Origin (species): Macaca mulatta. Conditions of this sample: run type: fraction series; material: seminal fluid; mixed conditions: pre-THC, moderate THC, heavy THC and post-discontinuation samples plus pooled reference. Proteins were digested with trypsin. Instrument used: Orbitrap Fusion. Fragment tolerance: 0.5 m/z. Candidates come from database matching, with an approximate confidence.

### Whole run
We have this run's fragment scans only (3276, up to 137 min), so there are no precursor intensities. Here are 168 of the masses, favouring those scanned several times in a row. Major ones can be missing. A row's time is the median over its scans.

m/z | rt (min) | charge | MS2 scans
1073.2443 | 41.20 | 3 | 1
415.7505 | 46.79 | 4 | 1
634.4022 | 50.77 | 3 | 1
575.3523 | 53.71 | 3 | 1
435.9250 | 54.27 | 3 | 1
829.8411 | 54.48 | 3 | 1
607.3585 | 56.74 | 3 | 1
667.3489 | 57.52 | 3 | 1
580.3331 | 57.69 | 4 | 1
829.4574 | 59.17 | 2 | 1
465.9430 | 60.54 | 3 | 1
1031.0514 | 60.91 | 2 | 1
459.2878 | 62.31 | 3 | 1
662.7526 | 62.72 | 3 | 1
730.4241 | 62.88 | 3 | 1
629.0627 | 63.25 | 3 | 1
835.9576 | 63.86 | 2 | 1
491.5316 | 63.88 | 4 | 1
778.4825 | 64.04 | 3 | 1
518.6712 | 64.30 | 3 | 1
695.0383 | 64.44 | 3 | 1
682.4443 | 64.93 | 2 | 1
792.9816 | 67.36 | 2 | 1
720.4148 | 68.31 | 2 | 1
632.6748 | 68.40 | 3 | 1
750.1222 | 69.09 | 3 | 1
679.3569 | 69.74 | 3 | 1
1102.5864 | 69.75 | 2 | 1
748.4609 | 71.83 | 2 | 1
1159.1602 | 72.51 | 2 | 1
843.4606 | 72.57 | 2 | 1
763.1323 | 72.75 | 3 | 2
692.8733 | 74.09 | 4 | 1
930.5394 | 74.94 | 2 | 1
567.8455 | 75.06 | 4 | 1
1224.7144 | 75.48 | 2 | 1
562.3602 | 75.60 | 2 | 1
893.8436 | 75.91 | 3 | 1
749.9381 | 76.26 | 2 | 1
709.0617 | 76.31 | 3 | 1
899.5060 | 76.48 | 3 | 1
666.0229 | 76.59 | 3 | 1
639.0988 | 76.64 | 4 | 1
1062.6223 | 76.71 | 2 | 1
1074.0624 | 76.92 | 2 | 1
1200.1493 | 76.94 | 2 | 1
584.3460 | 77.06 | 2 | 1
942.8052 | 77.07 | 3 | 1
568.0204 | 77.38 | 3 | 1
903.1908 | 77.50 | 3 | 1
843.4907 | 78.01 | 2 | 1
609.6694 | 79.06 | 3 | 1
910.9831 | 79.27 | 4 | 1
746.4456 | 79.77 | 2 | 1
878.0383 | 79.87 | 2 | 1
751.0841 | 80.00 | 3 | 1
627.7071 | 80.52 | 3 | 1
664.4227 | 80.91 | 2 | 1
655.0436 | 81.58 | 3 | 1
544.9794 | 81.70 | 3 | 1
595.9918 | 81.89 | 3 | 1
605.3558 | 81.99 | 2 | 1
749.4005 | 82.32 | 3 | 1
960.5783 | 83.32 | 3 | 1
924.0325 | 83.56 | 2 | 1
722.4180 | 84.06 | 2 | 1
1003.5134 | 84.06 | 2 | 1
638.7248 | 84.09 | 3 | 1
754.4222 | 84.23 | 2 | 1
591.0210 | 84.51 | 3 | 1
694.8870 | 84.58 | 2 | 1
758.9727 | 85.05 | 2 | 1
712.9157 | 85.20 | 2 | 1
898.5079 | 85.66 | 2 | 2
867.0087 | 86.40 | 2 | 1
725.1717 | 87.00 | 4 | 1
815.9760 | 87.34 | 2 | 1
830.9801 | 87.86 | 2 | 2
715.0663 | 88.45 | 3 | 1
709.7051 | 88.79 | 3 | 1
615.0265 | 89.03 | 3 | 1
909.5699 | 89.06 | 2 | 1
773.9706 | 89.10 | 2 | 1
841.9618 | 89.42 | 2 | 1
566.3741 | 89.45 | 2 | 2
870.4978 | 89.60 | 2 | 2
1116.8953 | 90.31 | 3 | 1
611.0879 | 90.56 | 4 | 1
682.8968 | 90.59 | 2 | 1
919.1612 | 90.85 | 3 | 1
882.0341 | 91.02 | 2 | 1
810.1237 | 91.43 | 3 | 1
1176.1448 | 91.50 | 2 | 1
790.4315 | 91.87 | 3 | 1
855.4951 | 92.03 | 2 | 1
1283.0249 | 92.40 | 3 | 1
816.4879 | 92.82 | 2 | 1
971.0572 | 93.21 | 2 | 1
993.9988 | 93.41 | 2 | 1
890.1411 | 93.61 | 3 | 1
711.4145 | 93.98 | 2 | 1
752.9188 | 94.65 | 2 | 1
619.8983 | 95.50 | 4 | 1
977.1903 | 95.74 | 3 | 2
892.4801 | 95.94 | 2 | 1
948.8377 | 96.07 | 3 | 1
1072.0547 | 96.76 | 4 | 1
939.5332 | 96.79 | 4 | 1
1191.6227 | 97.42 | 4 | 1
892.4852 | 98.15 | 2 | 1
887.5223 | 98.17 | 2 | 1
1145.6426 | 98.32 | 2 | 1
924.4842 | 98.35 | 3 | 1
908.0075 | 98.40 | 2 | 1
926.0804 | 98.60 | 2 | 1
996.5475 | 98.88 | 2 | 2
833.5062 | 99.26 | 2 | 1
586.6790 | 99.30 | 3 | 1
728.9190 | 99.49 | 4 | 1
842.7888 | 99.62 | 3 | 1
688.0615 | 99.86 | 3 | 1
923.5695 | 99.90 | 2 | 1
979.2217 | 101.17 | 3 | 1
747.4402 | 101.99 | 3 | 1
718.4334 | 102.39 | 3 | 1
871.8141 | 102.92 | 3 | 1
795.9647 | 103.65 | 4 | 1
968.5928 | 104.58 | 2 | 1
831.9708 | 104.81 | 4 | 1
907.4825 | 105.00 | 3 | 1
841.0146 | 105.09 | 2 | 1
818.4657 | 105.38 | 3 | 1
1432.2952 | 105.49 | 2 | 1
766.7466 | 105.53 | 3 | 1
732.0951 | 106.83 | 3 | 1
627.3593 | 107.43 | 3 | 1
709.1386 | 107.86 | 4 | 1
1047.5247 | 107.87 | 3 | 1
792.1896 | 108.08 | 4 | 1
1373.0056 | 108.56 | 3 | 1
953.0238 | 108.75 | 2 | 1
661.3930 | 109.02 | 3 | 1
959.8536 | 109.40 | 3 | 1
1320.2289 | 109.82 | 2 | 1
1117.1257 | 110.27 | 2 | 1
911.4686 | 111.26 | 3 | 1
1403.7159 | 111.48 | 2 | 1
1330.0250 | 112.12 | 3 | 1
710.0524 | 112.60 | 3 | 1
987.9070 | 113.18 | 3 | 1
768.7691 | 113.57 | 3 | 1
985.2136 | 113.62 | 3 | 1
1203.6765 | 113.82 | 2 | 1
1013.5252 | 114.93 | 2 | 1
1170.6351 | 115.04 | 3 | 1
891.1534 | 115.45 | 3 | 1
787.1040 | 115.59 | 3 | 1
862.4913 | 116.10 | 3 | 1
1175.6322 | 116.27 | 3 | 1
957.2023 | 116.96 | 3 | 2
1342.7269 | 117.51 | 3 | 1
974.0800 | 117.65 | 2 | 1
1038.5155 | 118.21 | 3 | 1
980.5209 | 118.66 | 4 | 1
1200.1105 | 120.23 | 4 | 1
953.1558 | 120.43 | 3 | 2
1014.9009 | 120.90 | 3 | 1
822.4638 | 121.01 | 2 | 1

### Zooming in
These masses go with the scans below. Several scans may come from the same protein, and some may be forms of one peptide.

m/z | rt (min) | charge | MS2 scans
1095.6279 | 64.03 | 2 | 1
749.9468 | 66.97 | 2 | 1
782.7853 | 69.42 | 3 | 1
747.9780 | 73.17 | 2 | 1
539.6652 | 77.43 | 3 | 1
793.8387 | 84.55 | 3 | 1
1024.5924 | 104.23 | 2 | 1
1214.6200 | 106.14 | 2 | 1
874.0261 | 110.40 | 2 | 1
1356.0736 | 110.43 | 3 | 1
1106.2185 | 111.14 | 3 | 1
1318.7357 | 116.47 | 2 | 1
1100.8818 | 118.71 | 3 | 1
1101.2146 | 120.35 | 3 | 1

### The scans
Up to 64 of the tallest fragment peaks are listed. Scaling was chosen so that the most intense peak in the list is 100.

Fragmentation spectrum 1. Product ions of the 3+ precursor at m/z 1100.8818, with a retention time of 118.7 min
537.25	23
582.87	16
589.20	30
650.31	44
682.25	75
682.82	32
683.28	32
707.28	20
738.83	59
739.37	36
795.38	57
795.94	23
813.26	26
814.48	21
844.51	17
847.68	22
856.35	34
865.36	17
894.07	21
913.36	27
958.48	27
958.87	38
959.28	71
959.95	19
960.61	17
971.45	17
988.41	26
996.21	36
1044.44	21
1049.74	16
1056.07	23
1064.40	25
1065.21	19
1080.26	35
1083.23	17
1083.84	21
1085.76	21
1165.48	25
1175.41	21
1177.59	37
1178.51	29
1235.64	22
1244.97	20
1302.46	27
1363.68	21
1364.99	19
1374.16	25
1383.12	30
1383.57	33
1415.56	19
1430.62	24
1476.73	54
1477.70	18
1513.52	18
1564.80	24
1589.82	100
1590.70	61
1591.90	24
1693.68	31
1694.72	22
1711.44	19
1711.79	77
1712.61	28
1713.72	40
Leading candidate: (+304.21)-MWAQDGALWLLPALQEDSGTYIC(+57.02)TTR
Confidence: fairly high, 90%
Identified fragments:
537.25  y4
650.31  y5
795.38  y6-18 or b11^2+
813.26  y6
856.35  y15^2+
913.36  y16^2+
960.61  y17-18^2+
971.45  y8
1064.40  b7 or b16^2+
1165.48  b18^2+
1177.59  b8
1178.51  b8 isotope
1235.64  b20-18^2+
1244.97  b20^2+
1302.46  y11
1363.68  b9
1383.12  b22^2+
1430.62  y12
1476.73  b10
1477.70  b10 isotope
1513.52  b24^2+
1589.82  b11
1590.70  b11 isotope
1711.79  y15
1712.61  y15 isotope

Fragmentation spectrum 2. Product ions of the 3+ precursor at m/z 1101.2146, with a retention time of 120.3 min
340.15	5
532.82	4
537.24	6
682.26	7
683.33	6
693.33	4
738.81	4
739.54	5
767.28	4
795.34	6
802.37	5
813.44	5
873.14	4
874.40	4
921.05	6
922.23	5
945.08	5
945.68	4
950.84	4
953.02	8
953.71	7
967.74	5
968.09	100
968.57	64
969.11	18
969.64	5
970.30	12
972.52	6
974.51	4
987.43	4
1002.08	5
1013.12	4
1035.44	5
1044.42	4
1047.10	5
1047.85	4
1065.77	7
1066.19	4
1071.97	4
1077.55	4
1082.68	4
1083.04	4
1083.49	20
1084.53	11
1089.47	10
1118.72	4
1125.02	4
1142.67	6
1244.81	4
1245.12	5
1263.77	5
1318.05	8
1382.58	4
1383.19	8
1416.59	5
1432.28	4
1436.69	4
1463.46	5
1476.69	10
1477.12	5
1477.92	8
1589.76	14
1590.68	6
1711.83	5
Leading candidate: (+304.21)-MWAQDGALWLLPALQEDSGTYIC(+57.02)TTR with an M+1 precursor
Confidence: fairly high, 90%
Identified fragments:
537.24  y4
693.33  b3
813.44  y6
1244.81  b20^2+
1476.69  b10
1589.76  b11
1590.68  b11 isotope
1711.83  y15

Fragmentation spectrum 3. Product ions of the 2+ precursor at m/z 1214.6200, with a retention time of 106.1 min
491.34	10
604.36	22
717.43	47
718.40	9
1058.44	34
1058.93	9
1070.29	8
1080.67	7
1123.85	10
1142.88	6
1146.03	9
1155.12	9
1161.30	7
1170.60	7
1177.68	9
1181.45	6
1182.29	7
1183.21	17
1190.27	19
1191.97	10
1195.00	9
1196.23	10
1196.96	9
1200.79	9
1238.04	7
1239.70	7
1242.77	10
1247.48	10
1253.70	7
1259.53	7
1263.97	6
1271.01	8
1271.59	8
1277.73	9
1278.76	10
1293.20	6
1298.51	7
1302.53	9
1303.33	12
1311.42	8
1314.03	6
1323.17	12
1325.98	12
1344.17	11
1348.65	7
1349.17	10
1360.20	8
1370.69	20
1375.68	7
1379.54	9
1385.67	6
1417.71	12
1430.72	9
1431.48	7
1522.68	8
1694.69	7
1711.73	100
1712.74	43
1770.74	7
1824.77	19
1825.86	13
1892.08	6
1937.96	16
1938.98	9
Relative to scan 1, the neutral mass is about 872.40 Da lighter. The peaks in common include scan 1's y11, y12 and y15. Shifted by that mass: scan 1's b9 to 491.34 (b1 here), b10 to 604.36 (b2 here), b11 to 717.43 (b3 here).
Leading candidate: (+304.21)-WLLPALQEDSGTYIC(+57.02)TTR
Confidence: medium, 75%
Other candidates: anything else [very low, 25%]
Identified fragments:
491.34  b1
604.36  b2
717.43  b3
718.40  b3 isotope
1058.44  y9
1302.53  y11
1370.69  b9
1430.72  y12
1694.69  y15-17
1711.73  y15
1712.74  y15 isotope
1824.77  y16
1825.86  y16 isotope
1892.08  b14
1937.96  y17
1938.98  y17 isotope

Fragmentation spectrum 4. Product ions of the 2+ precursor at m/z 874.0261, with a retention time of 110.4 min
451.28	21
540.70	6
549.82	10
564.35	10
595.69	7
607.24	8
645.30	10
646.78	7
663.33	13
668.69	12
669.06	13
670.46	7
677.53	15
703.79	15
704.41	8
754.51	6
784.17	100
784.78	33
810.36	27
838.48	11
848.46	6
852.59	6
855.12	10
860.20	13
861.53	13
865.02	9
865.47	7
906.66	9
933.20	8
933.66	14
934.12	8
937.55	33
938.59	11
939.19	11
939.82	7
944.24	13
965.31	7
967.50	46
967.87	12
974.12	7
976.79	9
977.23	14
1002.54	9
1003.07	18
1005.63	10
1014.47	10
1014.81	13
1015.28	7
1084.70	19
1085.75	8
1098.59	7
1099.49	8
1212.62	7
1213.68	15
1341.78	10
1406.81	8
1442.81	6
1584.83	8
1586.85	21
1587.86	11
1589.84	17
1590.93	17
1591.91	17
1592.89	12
Leading candidate: (+304.21)-TQEFPGILVLIGR
Confidence: fairly high, 90%
Identified fragments:
607.24  y11^2+
645.30  b3-18
663.33  b3
670.46  y6
810.36  b4
865.02  precursor-18^2+
937.55  y9
938.59  y9 isotope
1084.70  y10
1085.75  y10 isotope
1213.68  y11
1341.78  y12

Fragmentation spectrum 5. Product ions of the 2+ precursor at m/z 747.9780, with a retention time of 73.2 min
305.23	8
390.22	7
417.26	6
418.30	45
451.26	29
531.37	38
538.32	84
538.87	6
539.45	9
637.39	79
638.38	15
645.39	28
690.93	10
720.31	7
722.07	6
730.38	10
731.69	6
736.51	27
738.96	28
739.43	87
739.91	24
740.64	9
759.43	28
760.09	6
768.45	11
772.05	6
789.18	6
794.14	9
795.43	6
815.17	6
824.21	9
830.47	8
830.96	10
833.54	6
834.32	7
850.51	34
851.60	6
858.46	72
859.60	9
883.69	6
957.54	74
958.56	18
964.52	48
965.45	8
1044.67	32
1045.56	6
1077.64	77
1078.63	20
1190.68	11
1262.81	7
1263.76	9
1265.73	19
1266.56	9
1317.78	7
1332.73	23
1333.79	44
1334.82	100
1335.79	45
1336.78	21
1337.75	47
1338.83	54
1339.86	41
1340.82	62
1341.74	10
Leading candidate: (+304.21)-LLNNVVSK(+304.21)
Confidence: high, 99%
Identified fragments:
390.22  a1
418.30  b1
451.26  y1
531.37  b2
538.32  y2
637.39  y3
638.38  y3 isotope
645.39  b3
736.51  y4
739.43  precursor-18^2+
759.43  b4
830.47  a5
833.54  y5-17
850.51  y5
851.60  y5 isotope
858.46  b5
859.60  b5 isotope
957.54  b6
958.56  b6 isotope
964.52  y6
965.45  y6 isotope
1044.67  b7
1045.56  b7 isotope
1077.64  y7
1078.63  y7 isotope

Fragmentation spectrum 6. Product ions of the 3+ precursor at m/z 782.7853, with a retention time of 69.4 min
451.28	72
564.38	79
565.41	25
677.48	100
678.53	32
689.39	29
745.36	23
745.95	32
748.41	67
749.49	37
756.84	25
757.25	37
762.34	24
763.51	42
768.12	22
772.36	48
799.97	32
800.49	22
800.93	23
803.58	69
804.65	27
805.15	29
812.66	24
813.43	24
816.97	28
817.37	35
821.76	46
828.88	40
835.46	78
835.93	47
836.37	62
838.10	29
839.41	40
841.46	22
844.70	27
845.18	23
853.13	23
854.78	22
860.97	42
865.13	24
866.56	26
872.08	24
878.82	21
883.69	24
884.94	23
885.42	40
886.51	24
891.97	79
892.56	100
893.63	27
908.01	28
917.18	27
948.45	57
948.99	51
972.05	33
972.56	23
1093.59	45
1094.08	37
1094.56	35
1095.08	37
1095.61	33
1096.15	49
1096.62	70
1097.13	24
Leading candidate: (+304.21)-VSVVNPTAQC(+57.02)THALLK(+304.21)
Confidence: high, 99%
Identified fragments:
451.28  y1
564.38  y2
565.41  y2 isotope
677.48  y3
678.53  y3 isotope
689.39  b4
748.41  y4
749.49  y4 isotope
772.36  y11^2+
799.97  b12^2+
803.58  b5
804.65  b5 isotope
835.46  b13^2+
878.82  y13^2+
885.42  y5
886.51  y5 isotope
891.97  b14^2+
948.45  b15^2+
972.05  y15^2+

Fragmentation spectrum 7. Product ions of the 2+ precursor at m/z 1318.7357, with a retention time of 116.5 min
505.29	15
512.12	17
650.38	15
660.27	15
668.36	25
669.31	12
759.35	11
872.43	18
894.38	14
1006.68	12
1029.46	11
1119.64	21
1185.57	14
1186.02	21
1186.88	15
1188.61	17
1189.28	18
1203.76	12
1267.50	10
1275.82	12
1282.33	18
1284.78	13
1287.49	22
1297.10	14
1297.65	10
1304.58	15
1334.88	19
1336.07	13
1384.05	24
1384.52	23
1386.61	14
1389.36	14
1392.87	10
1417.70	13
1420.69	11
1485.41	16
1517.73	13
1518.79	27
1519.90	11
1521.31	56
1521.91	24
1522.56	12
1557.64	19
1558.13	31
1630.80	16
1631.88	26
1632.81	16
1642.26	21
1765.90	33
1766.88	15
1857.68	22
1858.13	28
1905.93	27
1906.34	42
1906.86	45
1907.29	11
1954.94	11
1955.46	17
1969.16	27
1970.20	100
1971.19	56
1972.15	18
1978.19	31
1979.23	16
Leading candidate: (+304.21)-ISYPQILTLSTSGVLVC(+57.02)PDLR
Confidence: fairly high, 90%
Identified fragments:
505.29  b2
650.38  b3-18
660.27  y5
668.36  b3
669.31  b3 isotope
759.35  y6
872.43  y7
1006.68  b6
1119.64  b7
1203.76  b8-17
1392.87  a10
1420.69  b10
1517.73  y14
1521.91  b11
1630.80  y15
1969.16  y18

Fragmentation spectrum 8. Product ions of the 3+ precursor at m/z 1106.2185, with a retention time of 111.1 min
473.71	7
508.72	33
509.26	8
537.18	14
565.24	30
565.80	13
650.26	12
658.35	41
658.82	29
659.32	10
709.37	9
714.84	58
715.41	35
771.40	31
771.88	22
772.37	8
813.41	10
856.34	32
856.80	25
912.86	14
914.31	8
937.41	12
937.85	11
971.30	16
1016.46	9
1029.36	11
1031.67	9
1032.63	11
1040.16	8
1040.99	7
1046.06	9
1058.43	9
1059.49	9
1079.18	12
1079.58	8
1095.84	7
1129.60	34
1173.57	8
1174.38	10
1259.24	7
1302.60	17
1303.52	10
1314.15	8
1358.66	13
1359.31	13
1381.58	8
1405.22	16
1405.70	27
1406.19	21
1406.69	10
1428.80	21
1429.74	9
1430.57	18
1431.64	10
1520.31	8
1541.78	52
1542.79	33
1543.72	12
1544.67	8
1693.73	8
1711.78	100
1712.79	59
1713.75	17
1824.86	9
Compared with scan 1, the neutral mass is about 16.01 Da heavier. The peaks in common include that scan's y4, y5, y6, y8, y11, y12, y15 and y15^2+.
Leading candidate: (+304.21)-M(+15.99)WAQDGALWLLPALQEDSGTYIC(+57.02)TTR
Confidence: high, 98%
Identified fragments:
537.18  y4
650.26  y5
709.37  b3
813.41  y6
856.34  y15^2+
912.86  y16^2+
914.31  y7
971.30  y8
1058.43  y9
1302.60  y11
1303.52  y11 isotope
1381.58  b22-18^2+
1430.57  y12
1431.64  y12 isotope
1693.73  y15-18
1711.78  y15
1712.79  y15 isotope
1824.86  y16

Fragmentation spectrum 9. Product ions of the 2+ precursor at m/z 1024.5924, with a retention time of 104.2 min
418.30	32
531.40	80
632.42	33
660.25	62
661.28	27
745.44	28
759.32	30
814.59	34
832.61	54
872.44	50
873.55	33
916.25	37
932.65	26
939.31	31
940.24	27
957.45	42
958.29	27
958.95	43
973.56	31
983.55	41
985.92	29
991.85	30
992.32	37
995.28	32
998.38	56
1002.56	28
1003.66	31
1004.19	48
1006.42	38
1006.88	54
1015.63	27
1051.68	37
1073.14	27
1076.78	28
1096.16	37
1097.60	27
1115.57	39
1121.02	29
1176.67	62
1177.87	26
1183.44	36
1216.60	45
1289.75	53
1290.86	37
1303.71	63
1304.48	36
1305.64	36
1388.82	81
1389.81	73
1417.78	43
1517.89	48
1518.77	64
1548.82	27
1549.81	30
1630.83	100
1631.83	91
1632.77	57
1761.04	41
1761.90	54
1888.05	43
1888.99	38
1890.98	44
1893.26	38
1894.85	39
Against scan 7, this peptide measures about 588.29 Da lighter. The peaks in common include that scan's y5, y6, y7, y14 and y15. Moved by the same mass: that scan's b6 to 418.30 (b1 here), b7 to 531.40 (b2 here), b10 to 832.61 (b5 here).
Leading candidate: (+304.21)-ILTLSTSGVLVC(+57.02)PDLR
Confidence: high, 99%
Identified fragments:
418.30  b1
531.40  b2
632.42  b3
660.25  y5
661.28  y5 isotope
745.44  b4
759.32  y6
814.59  b5-18
832.61  b5
872.44  y7
873.55  y7 isotope
1002.56  b7-18
1015.63  precursor-18^2+
1097.60  y10-18
1115.57  y10
1176.67  b9
1216.60  y11
1289.75  b10
1290.86  b10 isotope
1303.71  y12
1388.82  b11
1389.81  b11 isotope
1517.89  y14
1548.82  b12
1549.81  b12 isotope
1630.83  y15
1631.83  y15 isotope
1761.04  b14
1761.90  b14 isotope

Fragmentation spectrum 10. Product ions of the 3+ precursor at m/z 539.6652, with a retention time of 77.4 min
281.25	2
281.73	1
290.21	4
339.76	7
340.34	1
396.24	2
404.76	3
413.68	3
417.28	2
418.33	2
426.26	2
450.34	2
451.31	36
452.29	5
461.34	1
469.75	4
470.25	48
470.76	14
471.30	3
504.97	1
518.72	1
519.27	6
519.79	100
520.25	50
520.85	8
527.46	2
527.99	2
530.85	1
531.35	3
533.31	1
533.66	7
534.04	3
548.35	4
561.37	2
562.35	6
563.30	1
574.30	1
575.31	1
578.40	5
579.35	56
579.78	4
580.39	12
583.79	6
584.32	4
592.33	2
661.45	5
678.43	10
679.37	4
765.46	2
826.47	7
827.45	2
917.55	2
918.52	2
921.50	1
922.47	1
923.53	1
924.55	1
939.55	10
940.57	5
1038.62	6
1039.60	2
Leading candidate: (+304.21)-STVSFLVQK(+304.21)
Confidence: high, 99%
Identified fragments:
290.21  y2^2+
339.76  y3^2+
404.76  b5-18^2+
413.68  b5^2+
451.31  y1
452.29  y1 isotope
470.76  b6^2+
519.79  b7^2+
561.37  y2-18
562.35  y2-17
563.30  y2-17 isotope
579.35  y2
583.79  b8^2+
678.43  y3
826.47  b5
827.45  b5 isotope
939.55  b6
940.57  b6 isotope
1038.62  b7
1039.60  b7 isotope

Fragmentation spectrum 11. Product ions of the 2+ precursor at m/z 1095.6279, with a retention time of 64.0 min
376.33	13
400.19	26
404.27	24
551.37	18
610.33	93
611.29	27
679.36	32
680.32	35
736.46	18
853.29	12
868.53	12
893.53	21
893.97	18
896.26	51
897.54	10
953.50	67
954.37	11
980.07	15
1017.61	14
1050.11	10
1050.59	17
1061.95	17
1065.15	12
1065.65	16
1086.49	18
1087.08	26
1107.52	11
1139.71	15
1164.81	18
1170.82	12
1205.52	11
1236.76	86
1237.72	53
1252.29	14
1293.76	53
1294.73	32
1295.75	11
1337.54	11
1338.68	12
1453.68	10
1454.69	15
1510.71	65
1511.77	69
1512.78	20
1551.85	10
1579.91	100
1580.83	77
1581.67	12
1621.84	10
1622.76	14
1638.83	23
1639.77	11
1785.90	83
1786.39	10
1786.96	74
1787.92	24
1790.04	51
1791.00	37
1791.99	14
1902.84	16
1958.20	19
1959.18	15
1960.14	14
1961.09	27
Leading candidate: (+304.21)-VFQGC(+57.02)GPPK(+304.21)PLPAGR with an M+1 precursor
Confidence: high, 99%
Identified fragments:
376.33  a1
400.19  y4
404.27  b1
551.37  b2
610.33  y6
611.29  y6 isotope
679.36  b3
736.46  b4
893.53  y14^2+
896.26  b5
953.50  b6
954.37  b6 isotope
1050.59  b7
1087.08  precursor-17^2+
1139.71  y8
1236.76  y9
1237.72  y9 isotope
1293.76  y10
1294.73  y10 isotope
1453.68  y11
1510.71  y12
1511.77  y12 isotope
1551.85  a9
1579.91  b9
1580.83  b9 isotope
1621.84  y13-17
1638.83  y13
1639.77  y13 isotope
1785.90  y14
1790.04  b11
1791.00  b11 isotope
1958.20  b13
1959.18  b13 isotope

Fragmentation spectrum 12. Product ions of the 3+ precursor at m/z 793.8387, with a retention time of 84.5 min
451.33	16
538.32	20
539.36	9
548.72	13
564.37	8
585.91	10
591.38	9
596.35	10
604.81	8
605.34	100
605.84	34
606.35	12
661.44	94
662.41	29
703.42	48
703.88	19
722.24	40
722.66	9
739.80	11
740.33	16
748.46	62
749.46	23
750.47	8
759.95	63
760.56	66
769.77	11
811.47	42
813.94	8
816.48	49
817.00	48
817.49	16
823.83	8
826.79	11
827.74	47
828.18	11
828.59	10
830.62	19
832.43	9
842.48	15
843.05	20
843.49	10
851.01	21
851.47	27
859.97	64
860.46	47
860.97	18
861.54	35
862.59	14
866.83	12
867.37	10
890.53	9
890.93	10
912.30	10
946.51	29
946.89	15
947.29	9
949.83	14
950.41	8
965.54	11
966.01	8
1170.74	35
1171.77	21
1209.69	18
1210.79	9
Leading candidate: (+304.21)-K(+304.21)EETIPVIISPLK(+304.21)
Confidence: high, 99%
Identified fragments:
451.33  y1
564.37  y2
585.91  y8^2+
605.34  b5^2+
661.44  y3
662.41  y3 isotope
703.42  b7^2+
748.46  y4
749.46  y4 isotope
759.95  b8^2+
816.48  b9^2+
859.97  b10^2+
1170.74  y8
1171.77  y8 isotope
1209.69  b5
1210.79  b5 isotope

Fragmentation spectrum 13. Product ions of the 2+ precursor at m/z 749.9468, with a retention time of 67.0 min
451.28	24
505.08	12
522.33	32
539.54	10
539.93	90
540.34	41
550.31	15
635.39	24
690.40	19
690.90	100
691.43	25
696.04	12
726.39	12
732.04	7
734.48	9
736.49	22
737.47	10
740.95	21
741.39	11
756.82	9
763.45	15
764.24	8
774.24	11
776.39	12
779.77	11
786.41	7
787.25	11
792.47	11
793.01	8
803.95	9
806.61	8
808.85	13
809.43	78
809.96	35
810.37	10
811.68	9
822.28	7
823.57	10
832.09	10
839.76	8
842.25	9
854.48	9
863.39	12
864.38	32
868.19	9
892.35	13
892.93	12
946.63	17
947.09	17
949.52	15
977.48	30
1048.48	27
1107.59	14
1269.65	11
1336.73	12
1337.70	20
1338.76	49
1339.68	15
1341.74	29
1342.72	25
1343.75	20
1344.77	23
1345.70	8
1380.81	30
Leading candidate: (+304.21)-SSAWQLAK(+304.21)
Confidence: high, 99%
Identified fragments:
451.28  y1 or a2
522.33  y2
550.31  b3
635.39  y3
736.49  b4
737.47  b4 isotope
740.95  precursor-18^2+
763.45  y4
864.38  b5
949.52  y5
977.48  b6
1048.48  b7
1107.59  y7

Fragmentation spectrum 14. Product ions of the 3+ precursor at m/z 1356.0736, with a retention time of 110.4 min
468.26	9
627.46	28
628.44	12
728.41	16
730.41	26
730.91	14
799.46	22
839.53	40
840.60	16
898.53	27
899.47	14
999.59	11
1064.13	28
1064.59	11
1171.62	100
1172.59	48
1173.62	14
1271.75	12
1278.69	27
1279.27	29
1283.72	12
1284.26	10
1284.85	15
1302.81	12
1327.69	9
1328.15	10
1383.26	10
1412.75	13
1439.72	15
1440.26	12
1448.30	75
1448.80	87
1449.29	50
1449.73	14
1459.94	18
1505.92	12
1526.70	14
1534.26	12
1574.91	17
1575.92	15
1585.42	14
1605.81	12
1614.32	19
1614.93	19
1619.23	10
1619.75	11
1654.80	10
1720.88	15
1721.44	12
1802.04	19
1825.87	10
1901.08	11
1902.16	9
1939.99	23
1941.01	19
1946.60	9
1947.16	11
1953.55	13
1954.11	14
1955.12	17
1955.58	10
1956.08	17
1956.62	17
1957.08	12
Leading candidate: (+304.21)-YLFAVTGN(+0.98)GLANQGNNPEVQVDTSK(+304.21)PDILILR
Confidence: high, 98%
Identified fragments:
468.26  b1
627.46  y5
628.44  y5 isotope
728.41  b3
730.41  y10^2+
799.46  b4
839.53  y7
840.60  y7 isotope
898.53  b5
899.47  b5 isotope
999.59  b6
1064.13  y16^2+
1171.62  b8
1172.59  b8 isotope
1271.75  y8
1328.15  y21^2+
1412.75  b11
1448.30  y24^2+
1459.94  y10
1505.92  y25^2+
1526.70  b12
1534.26  y26^2+
1574.91  y11
1575.92  y11 isotope
1605.81  b25-17^2+ or b25-18^2+
1614.32  b25^2+
1654.80  b13
1720.88  b27^2+
1802.04  y13
1825.87  b15
1901.08  y14
1902.16  y14 isotope
1939.99  b16
1941.01  b16 isotope
1946.60  b31^2+

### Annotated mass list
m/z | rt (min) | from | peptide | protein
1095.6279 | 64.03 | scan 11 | (+304.21)-VFQGC(+57.02)GPPK(+304.21)PLPAGR with an M+1 precursor | GPC4
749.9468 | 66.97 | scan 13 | (+304.21)-SSAWQLAK(+304.21) | BPIFA2
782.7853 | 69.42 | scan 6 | (+304.21)-VSVVNPTAQC(+57.02)THALLK(+304.21) | GPC4
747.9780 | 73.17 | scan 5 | (+304.21)-LLNNVVSK(+304.21) | BPIFA2
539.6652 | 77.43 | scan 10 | (+304.21)-STVSFLVQK(+304.21) | BPIFA2
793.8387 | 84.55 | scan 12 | (+304.21)-K(+304.21)EETIPVIISPLK(+304.21) | Interleukin-1 receptor type 2 (A0A8J8XTE9)
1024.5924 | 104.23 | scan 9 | (+304.21)-ILTLSTSGVLVC(+57.02)PDLR | Interleukin-1 receptor type 2 (A0A8J8XTE9)
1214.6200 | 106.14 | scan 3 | (+304.21)-WLLPALQEDSGTYIC(+57.02)TTR (uncertain) | Interleukin-1 receptor type 2 (A0A8J8XTE9), if the peptide is right
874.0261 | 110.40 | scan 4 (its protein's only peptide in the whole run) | (+304.21)-TQEFPGILVLIGR | ERAP1 (rests on one peptide)
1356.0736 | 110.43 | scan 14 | (+304.21)-YLFAVTGN(+0.98)GLANQGNNPEVQVDTSK(+304.21)PDILILR | GPC4
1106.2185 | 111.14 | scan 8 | (+304.21)-M(+15.99)WAQDGALWLLPALQEDSGTYIC(+57.02)TTR | Interleukin-1 receptor type 2 (A0A8J8XTE9)
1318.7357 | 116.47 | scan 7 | (+304.21)-ISYPQILTLSTSGVLVC(+57.02)PDLR | Interleukin-1 receptor type 2 (A0A8J8XTE9)
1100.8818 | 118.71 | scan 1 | (+304.21)-MWAQDGALWLLPALQEDSGTYIC(+57.02)TTR | Interleukin-1 receptor type 2 (A0A8J8XTE9)
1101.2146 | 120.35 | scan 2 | (+304.21)-MWAQDGALWLLPALQEDSGTYIC(+57.02)TTR with an M+1 precursor | Interleukin-1 receptor type 2 (A0A8J8XTE9)

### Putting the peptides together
- Scans 1, 2, 7, 8, 9 and 12: 4 peptides of Interleukin-1 receptor type 2 (EGK_05626, A0A8J8XTE9). These scans cover residues 86-111, 136-156 and 232-244 of its 398 residues. Scan 3 may belong here too.
- Scans 5, 10 and 13: 3 peptides of BPI fold containing family A member 2 (BPIFA2, A0A5F7ZW96). These scans cover residues 68-75, 84-91 and 206-214 of its 249 residues.
- Scans 6, 11 and 14: 3 peptides of Glypican-4 (GPC4, G7NRL5). These scans cover residues 235-250, 337-351 and 432-463 of its 556 residues.